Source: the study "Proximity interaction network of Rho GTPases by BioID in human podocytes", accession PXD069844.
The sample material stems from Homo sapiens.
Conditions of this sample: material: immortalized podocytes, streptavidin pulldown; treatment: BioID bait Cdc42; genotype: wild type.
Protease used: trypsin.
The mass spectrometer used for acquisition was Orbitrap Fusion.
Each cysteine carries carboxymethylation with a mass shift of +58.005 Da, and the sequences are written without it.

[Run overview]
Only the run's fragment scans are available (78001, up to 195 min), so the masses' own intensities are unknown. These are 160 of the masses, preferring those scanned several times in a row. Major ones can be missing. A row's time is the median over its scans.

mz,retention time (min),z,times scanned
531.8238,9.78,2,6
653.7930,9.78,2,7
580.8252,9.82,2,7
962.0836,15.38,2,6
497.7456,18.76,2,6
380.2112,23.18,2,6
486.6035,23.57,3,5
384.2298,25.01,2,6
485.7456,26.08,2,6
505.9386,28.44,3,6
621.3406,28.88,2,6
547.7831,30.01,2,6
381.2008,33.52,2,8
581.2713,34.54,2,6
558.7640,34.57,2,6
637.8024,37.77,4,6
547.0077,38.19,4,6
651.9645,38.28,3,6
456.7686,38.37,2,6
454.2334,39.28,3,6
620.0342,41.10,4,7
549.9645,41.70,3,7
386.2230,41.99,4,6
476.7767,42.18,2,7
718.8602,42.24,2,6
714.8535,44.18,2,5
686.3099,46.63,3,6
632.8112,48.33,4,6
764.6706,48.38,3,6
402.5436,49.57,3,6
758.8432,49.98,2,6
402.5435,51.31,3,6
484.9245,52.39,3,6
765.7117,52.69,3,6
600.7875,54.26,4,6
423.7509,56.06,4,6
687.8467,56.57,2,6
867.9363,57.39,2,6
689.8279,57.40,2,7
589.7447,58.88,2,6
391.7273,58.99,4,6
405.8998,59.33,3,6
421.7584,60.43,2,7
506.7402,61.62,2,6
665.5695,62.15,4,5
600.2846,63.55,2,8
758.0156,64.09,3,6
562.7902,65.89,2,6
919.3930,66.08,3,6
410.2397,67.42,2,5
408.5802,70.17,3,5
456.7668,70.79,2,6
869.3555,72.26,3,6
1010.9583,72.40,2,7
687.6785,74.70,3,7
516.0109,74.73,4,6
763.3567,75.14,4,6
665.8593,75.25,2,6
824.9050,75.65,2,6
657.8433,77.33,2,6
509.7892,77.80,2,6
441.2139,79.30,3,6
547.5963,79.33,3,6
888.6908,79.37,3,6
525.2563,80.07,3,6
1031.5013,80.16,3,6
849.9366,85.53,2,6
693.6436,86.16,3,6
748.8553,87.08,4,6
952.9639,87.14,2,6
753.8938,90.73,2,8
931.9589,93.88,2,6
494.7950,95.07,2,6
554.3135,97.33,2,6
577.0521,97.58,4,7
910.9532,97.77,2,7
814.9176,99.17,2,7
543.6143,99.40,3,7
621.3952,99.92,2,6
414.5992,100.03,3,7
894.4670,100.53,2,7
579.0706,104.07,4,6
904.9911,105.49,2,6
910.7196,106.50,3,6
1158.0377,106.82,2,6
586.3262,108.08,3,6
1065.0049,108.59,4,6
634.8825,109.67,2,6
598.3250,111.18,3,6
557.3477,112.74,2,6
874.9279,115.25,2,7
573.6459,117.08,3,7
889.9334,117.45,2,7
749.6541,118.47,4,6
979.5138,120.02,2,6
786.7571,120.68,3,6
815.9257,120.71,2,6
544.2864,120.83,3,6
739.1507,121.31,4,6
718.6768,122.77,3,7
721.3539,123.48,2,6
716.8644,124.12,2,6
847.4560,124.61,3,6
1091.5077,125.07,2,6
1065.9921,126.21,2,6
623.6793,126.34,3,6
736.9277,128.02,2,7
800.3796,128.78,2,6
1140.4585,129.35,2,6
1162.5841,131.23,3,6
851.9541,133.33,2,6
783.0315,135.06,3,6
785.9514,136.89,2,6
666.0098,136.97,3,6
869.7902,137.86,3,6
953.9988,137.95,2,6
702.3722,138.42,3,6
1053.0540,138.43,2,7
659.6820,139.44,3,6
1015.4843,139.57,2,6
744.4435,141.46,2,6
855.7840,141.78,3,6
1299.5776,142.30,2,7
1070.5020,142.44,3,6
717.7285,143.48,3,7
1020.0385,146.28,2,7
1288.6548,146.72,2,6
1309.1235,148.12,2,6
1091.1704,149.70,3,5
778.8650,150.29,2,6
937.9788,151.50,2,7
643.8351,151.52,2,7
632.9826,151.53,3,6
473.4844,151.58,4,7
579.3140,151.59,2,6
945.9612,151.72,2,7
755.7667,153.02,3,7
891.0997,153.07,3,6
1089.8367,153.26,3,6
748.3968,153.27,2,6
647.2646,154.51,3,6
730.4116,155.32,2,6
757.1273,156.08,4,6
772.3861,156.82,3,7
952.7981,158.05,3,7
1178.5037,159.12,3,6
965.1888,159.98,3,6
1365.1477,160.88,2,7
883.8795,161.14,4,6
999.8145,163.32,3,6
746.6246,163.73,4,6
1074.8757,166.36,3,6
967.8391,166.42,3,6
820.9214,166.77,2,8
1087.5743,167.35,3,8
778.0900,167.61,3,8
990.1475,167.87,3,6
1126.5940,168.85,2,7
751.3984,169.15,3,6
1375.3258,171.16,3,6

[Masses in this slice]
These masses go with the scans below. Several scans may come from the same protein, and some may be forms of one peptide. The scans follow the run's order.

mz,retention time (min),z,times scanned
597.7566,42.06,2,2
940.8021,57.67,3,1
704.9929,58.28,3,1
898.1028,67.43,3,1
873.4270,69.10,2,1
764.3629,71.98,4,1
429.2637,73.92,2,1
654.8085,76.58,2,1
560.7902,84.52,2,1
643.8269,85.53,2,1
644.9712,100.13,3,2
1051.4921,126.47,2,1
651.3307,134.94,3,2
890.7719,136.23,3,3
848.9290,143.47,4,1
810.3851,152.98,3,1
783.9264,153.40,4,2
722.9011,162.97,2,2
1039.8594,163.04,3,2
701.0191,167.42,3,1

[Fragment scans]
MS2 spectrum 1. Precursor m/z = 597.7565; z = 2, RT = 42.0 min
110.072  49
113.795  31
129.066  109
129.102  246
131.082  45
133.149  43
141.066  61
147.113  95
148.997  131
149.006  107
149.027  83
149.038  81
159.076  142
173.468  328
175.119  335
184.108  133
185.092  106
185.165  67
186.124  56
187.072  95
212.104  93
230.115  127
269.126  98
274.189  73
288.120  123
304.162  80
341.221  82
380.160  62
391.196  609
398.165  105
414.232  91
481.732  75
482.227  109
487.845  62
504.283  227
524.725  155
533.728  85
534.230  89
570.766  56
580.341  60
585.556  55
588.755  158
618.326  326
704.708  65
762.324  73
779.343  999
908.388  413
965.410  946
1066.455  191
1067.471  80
Fragment ions: 779.34 [y6], 965.41 [y8], 391.20 [y3], 908.39 [y7], 175.12 [y1], 618.33 [y5], 504.28 [y4], 1066.46 [y9], 588.76 [parent-H2O++], 524.73 [y9-H2O++], 159.08 [internal-TG], 230.12 [b3], 288.12 [internal-TGE], 129.07 [b2], 398.17 [b5-H2O], 269.13 [b4-H2O], 187.07 [internal-GE], 212.10 [b3-H2O], 534.23 [y9++ M+1], 533.73 [y9++], 304.16 [y2], 762.32 [y6-NH3], 141.07 [internal-TG-H2O], 131.08 [internal-TG-CO]
Call: GATGECNISER 0.99

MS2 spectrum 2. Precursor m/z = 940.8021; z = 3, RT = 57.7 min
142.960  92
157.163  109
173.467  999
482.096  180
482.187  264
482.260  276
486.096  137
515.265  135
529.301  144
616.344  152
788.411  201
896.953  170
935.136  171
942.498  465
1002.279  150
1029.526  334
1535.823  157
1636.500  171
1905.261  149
Fragment ions: 942.50 [y10], 1029.53 [y11], 788.41 [y8], 935.14 [parent-NH3+++], 529.30 [y5], 515.27 [y11++]
Call: KKVPYLASSPSTSDGGTDSPGTASPSPTK 0.60

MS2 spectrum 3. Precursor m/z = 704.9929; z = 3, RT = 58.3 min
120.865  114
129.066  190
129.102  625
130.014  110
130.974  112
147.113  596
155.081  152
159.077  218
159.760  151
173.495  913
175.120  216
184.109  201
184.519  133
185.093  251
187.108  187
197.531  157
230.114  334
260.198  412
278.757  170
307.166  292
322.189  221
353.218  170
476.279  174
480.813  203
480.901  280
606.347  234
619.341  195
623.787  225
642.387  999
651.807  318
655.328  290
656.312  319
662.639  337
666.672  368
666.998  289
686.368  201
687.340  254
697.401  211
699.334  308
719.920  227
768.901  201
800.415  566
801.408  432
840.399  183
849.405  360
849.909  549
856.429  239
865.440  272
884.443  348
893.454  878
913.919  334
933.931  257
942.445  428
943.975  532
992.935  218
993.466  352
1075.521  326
Fragment ions: 642.39 [y6], 893.45 [y16-H3PO4++], 129.10 [y1-H2O], 147.11 [y1], 800.42 [y14-H3PO4++], 849.91 [y14++ M+1], 943.98 [y17-H3PO4++], 942.45 [y16++], 260.20 [y2], 849.41 [y14++], 230.11 [b3], 913.92 [y15++], 655.33 [y11++], 933.93 [y16-NH3++], 606.35 [y11-H3PO4++], 768.90 [y13++], 129.07 [b2], 840.40 [y14-H2O++]
Call: GATGECNISERKS[+79.9663]PGVEIK 0.80; alternatively GATGECNIS[+79.9663]ERKSPGVEIK 0.20

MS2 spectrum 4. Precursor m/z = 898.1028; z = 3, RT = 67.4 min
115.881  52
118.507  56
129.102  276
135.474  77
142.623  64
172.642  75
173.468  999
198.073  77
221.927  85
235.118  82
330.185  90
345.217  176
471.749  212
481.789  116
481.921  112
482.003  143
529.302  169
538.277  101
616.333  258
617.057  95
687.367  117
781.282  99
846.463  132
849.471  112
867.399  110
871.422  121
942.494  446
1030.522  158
Fragment ions: 942.49 [y10], 129.10 [y1-H2O], 616.33 [y6], 471.75 [y10++], 345.22 [y3], 529.30 [y5], 846.46 [b8], 687.37 [y7], 867.40 [b18-NH3++]
Call: KVPYLASSPSTSDGGTDSPGTASPSPTK 0.60

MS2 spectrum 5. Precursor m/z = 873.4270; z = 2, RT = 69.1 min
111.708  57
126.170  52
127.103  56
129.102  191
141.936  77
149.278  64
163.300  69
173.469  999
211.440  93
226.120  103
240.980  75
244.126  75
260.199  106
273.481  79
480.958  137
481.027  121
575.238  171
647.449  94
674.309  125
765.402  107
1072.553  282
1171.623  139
Fragment ions: 1072.55 [y10], 129.10 [y1-H2O], 575.24 [b5], 1171.62 [y11], 674.31 [b6], 765.40 [y14++], 260.20 [y2]
Call: SEDKDVGGPTEEELLK 0.90

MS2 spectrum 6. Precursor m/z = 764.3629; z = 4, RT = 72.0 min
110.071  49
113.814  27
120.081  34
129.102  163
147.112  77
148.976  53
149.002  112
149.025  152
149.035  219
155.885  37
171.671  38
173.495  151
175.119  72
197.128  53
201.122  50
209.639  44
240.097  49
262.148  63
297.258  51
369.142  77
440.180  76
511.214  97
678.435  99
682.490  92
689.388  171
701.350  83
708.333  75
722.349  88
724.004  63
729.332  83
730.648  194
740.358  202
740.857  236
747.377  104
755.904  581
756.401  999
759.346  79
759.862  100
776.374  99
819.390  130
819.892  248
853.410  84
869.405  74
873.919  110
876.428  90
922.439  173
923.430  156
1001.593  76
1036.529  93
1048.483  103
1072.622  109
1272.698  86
Fragment ions: -
Call: no reliable match

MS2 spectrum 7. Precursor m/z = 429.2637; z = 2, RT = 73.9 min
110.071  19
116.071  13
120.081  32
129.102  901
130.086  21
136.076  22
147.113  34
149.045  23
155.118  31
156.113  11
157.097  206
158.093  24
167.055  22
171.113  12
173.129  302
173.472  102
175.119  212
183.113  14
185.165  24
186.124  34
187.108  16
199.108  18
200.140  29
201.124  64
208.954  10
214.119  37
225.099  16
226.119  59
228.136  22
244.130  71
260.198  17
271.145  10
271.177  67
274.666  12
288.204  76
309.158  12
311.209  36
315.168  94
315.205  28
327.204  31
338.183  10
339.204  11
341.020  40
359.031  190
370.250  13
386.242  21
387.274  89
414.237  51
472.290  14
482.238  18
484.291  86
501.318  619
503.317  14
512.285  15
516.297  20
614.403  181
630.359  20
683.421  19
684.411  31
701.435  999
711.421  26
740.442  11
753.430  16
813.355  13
Fragment ions: 701.44 [y6], 129.10 [a2], 501.32 [y4], 173.13 [internal-SI-CO], 175.12 [y1], 157.10 [b2], 614.40 [y5], 315.17 [internal-SIN], 387.27 [y3], 484.29 [y4-NH3], 288.20 [y2], 244.13 [b3], 271.18 [y2-NH3], 201.12 [internal-SI], 226.12 [b3-H2O], 414.24 [internal-VSIN], 214.12 [internal-NV], 186.12 [internal-NV-CO], 684.41 [y6-NH3], 327.20 [internal-INV], 200.14 [internal-IN-CO], 158.09 [y1-NH3], 228.14 [internal-IN], 683.42 [b7], 187.11 [internal-VS], 183.11 [internal-SI-H2O], 370.25 [y3-NH3], 339.20 [b4-H2O]
Call: GVSINVLR 0.99

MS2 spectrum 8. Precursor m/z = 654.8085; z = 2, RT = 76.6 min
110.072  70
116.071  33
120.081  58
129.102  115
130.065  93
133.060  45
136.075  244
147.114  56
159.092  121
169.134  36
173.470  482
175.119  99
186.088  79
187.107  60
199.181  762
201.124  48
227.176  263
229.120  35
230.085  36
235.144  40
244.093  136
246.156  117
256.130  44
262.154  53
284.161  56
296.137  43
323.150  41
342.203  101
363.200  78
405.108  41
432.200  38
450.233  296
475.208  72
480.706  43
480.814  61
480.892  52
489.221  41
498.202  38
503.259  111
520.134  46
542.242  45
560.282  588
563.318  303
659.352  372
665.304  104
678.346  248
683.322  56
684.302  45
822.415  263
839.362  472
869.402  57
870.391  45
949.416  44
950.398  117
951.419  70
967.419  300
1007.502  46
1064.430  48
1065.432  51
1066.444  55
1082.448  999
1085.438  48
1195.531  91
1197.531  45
Fragment ions: 1082.45 [y9], 199.18 [a2], 839.36 [y7], 563.32 [y5], 967.42 [y8], 450.23 [y4], 227.18 [b2], 678.35 [y6], 244.09 [internal-DQ], 950.40 [y8-NH3], 342.20 [b3], 175.12 [y1], 1195.53 [y10], 363.20 [y3], 475.21 [y8-H2O++], 1066.44 [y9-H2O M+2], 262.15 [y2], 1065.43 [y9-H2O M+1], 201.12 [internal-LS], 1064.43 [y9-H2O], 520.13 [internal-DQCD], 949.42 [y8-H2O], 405.11 [internal-DQC], 229.12 [internal-LD]
Call: LLDQCDLSTSR 0.99

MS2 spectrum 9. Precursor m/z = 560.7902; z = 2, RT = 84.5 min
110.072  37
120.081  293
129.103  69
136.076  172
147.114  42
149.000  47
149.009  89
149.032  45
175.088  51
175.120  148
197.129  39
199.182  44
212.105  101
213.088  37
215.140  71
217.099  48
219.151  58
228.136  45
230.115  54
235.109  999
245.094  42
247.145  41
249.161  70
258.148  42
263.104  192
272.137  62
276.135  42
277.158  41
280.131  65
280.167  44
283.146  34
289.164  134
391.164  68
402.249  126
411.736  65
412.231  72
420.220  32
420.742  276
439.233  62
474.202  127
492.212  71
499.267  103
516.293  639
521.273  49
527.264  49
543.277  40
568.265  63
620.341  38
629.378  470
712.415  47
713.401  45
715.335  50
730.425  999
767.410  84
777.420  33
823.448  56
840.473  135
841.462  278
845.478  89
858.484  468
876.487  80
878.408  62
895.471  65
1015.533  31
Fragment ions: 235.11 [a2], 730.43 [y6], 516.29 [y4], 629.38 [y5], 858.48 [y7], 120.08 [Imm-F], 841.46 [y7-NH3], 420.74 [y7-H2O++], 263.10 [b2], 175.12 [y1], 840.47 [y7-H2O], 289.16 [y2], 474.20 [b4-H2O], 402.25 [y3], 499.27 [y4-NH3], 212.11 [internal-QT-H2O], 215.14 [internal-TI], 492.21 [b4], 391.16 [b3], 272.14 [y2-NH3], 230.12 [internal-QT], 712.42 [y6-H2O], 713.40 [y6-NH3], 228.14 [internal-IN], 245.09 [b2-H2O], 276.14 [internal-FQ], 197.13 [internal-TI-H2O]
Call: DFQTINLNR 0.99

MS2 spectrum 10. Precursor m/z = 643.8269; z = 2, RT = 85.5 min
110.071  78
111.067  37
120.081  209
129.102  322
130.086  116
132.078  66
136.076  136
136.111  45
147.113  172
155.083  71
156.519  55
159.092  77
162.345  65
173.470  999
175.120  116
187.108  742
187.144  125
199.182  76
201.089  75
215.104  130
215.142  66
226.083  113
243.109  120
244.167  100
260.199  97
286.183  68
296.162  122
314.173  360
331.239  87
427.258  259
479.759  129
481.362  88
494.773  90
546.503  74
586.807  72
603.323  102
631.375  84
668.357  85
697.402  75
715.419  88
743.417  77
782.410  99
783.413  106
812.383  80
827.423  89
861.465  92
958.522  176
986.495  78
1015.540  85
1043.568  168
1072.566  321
Compared with scan 5, this peptide measures about 459.20 Da lighter. Recurring here: scan 5's y2 and y10. Moved by the same mass: that scan's b6 to 215.10 (b2 here).
Fragment ions: 187.11 [a2], 129.10 [y1-H2O], 1072.57 [y10], 958.52 [y8], 147.11 [y1], 215.10 [b2], 479.76 [y8++], 130.09 [y1-NH3], 260.20 [y2], 861.47 [y7], 1015.54 [y9], 631.38 [y5]
Call: DVGGPTEEELLK 0.99

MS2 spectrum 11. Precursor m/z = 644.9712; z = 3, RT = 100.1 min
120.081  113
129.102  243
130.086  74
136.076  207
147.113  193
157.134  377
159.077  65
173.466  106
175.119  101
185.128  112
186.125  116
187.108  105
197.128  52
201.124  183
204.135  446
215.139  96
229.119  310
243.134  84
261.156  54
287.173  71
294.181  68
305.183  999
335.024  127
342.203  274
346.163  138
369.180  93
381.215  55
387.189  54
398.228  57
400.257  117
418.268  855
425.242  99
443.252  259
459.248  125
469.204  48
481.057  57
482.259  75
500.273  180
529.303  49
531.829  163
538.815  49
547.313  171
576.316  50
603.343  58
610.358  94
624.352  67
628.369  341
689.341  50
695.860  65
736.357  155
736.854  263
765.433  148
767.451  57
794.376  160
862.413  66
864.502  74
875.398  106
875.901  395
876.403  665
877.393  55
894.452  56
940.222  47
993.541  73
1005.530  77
Fragment ions: -
Call: unknown

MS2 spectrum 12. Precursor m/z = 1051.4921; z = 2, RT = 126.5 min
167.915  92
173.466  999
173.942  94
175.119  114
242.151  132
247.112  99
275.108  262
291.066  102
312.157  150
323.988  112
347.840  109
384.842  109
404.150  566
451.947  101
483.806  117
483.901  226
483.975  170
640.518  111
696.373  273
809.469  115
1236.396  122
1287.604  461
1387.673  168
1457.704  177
Fragment ions: 404.15 [b3], 1287.60 [y11], 696.37 [y6], 275.11 [b2], 1457.70 [y13], 175.12 [y1], 247.11 [a2]
Call: ICEIQAVDCTTISSFTVR 0.90

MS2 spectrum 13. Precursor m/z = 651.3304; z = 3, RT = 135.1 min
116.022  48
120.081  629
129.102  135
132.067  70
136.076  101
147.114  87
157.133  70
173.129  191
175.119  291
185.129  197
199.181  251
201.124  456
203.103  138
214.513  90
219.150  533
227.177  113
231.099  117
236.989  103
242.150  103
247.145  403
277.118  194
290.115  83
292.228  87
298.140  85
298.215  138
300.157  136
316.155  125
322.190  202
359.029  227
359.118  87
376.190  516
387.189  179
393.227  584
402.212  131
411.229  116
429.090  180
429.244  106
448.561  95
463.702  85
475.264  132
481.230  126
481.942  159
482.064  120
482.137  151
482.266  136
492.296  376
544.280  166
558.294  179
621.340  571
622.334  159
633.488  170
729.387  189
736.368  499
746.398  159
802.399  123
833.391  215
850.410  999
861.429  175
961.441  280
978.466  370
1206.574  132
Fragment ions: 850.41 [y7], 120.08 [Imm-F], 393.23 [y3], 621.34 [y5], 219.15 [a2], 376.19 [b3], 736.37 [y6], 201.12 [internal-SL], 247.15 [b2], 492.30 [y4], 978.47 [y8], 175.12 [y1], 961.44 [y8-NH3], 833.39 [y7-NH3], 322.19 [y2], 185.13 [internal-LA], 277.12 [internal-FE], 173.13 [internal-SL-CO], 387.19 [internal-SLAD], 861.43 [b8], 544.28 [b5-H2O], 746.40 [b7], 300.16 [internal-LAD], 475.26 [b4], 1206.57 [y10], 481.23 [y8-NH3++], 242.15 [internal-LQ], 157.13 [internal-LA-CO]
Call: VFEVSLADLQNDEVAFR 0.99

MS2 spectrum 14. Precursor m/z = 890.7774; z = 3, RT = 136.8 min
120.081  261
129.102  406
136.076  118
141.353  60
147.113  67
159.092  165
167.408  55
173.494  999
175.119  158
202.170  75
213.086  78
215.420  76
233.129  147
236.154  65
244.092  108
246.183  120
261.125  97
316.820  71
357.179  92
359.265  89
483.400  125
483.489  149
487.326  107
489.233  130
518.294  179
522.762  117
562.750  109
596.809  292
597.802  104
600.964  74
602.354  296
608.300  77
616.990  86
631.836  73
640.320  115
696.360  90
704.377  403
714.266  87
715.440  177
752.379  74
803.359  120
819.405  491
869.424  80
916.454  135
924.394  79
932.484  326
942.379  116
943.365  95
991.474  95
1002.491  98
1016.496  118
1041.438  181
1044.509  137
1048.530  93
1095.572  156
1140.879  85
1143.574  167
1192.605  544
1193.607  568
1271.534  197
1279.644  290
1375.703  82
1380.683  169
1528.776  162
Fragment ions: 1193.61 [y9 M+1], 1192.61 [y9], 819.41 [y6], 704.38 [y5], 932.48 [y7], 596.81 [y9++], 1279.64 [y10], 120.08 [Imm-F], 518.29 [y4], 1380.68 [y11], 1143.57 [b10], 159.09 [Imm-W], 175.12 [y1], 1044.51 [b9], 916.45 [b8], 489.23 [internal-PYLD], 136.08 [Imm-Y], 522.76 [b9++], 640.32 [y10++], 696.36 [b12++], 869.42 [y14-NH3++]
Call: IKESSGWQQVFTSPYLDWTIER 0.99

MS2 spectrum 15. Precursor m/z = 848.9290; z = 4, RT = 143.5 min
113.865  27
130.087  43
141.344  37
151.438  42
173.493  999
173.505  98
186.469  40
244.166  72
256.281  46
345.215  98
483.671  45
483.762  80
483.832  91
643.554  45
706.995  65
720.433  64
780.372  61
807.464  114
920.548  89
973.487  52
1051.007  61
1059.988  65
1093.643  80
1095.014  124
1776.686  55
Fragment ions: 807.46 [y7], 345.22 [y3], 920.55 [y8], 244.17 [y2], 720.43 [y6], 130.09 [y1-NH3]
Call: M[+15.9949]KDNDLLVTELYHDPSNDAITALSVYLTPK 0.60

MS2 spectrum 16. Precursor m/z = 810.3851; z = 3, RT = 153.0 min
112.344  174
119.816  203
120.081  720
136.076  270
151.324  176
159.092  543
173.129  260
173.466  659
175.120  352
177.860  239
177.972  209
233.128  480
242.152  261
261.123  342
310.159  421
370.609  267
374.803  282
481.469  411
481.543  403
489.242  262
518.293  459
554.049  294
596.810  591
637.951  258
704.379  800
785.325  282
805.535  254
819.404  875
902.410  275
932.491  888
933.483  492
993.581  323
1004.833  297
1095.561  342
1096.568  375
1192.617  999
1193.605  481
Relative to scan 14, this peptide measures about 241.18 Da lighter. The peaks in common include scan 14's y1, y4, y5, y6, y7, y9 and y9++. Moved by the same mass: that scan's b10 to 902.41 (b8 here).
Fragment ions: 1192.62 [y9], 932.49 [y7], 819.40 [y6], 704.38 [y5], 120.08 [Imm-F], 596.81 [y9++], 159.09 [Imm-W], 933.48 [y15-NH3++], 233.13 [internal-PY-CO], 518.29 [y4], 1096.57 [y8 M+1], 175.12 [y1], 1095.56 [y8], 261.12 [internal-PY], 785.33 [b7-H2O], 902.41 [b8], 136.08 [Imm-Y], 489.24 [internal-PYLD]
Call: ESSGWQQVFTSPYLDWTIER 0.90

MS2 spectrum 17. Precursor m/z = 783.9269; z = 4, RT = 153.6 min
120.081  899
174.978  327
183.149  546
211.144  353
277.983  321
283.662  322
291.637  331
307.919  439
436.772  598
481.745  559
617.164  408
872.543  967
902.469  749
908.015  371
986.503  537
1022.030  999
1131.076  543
Fragment ions: 1022.03 [b19++], 872.54 [y7], 120.08 [Imm-F], 902.47 [b16++], 436.77 [y7++], 183.15 [internal-PI-CO], 1131.08 [b21++], 986.50 [b18++], 211.14 [internal-PI]
Call: ISTLRDETGAIFIDRDPAAFAPILNFLR 0.60

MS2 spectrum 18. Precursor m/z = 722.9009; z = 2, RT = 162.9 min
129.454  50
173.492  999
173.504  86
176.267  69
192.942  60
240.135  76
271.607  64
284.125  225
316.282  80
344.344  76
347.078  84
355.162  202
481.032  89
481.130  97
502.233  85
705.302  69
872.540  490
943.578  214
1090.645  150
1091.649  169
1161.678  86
Fragment ions: 872.54 [y7], 284.13 [b3], 943.58 [y8], 355.16 [b4], 1091.65 [y9 M+1], 1090.65 [y9], 1161.68 [y10], 502.23 [b5], 240.14 [internal-PAA]
Call: DPAAFAPILNFLR 0.90

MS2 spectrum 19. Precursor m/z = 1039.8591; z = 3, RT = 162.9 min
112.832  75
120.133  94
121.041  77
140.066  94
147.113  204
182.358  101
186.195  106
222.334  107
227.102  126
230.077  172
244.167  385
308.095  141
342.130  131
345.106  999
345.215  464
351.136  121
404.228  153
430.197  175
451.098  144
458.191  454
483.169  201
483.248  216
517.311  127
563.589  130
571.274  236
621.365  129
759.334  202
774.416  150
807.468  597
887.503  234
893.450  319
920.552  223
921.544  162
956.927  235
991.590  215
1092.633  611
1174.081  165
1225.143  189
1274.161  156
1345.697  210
Fragment ions: 345.11 [b3], 1092.63 [y10], 807.47 [y7], 345.22 [y3], 458.19 [b4], 244.17 [y2], 571.27 [b5], 956.93 [b17++], 920.55 [y8], 991.59 [y9], 147.11 [y1], 430.20 [a4], 230.08 [b2], 1274.16 [y23++], 621.37 [y5]
Call: DNDLLVTELYHDPSNDAITALSVYLTPK 0.99

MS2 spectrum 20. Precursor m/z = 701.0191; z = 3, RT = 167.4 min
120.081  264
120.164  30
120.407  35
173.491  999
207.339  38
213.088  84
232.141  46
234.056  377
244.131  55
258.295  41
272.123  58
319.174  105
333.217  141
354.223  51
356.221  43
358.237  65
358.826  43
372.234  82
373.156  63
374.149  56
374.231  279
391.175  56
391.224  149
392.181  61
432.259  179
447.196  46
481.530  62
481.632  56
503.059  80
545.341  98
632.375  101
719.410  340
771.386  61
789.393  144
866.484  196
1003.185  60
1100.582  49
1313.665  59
Fragment ions: 719.41 [y7], 120.08 [Imm-F], 866.48 [y8], 432.26 [y4], 789.39 [b6], 319.17 [y3], 632.38 [y6], 545.34 [y5], 213.09 [b2-NH3], 771.39 [b6-H2O], 1100.58 [y10], 232.14 [y2]
Call: QTLM[+15.9949]WIPDSFFSSLLSGR 0.99

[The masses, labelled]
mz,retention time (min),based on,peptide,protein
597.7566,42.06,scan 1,GATGECNISER,KCTD3
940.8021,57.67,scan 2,KKVPYLASSPSTSDGGTDSPGTASPSPTK (uncertain),"KCTD3, if the peptide is right"
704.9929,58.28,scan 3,GATGECNISERKS[+79.9663]PGVEIK (site uncertain),KCTD3
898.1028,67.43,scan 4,KVPYLASSPSTSDGGTDSPGTASPSPTK (uncertain),"KCTD3, if the peptide is right"
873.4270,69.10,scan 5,SEDKDVGGPTEEELLK,KCTD3
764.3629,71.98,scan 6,unknown,-
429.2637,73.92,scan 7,GVSINVLR,KCTD3
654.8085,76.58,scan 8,LLDQCDLSTSR,KCTD3
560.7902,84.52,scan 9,DFQTINLNR,KCTD3
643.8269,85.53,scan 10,DVGGPTEEELLK,KCTD3
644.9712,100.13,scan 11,unknown,-
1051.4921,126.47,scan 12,ICEIQAVDCTTISSFTVR,KCTD3
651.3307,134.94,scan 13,VFEVSLADLQNDEVAFR,RPS3A
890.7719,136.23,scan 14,IKESSGWQQVFTSPYLDWTIER,KCTD3
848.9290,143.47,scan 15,M[+15.9949]KDNDLLVTELYHDPSNDAITALSVYLTPK (uncertain),"KCTD3, if the peptide is right"
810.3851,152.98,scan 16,ESSGWQQVFTSPYLDWTIER,KCTD3
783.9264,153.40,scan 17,ISTLRDETGAIFIDRDPAAFAPILNFLR (uncertain),"KCTD3, if the peptide is right"
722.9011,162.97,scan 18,DPAAFAPILNFLR,KCTD3
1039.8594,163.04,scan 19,DNDLLVTELYHDPSNDAITALSVYLTPK,KCTD3
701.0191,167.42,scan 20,QTLM[+15.9949]WIPDSFFSSLLSGR,KCTD3

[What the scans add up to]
- Scans 1, 3, 5, 7, 8, 9, 10, 12, 14, 16, 18, 19 and 20: 13 peptides of BTB/POZ domain-containing protein KCTD3 (KCTD3, Q9Y597). These scans cover residues 34-51, 67-79, 87-94, 210-231, 351-378, 522-539, 579-605, 670-678 and 699-717 of its 815 residues. Scans 2, 4, 15 and 17 may belong here too.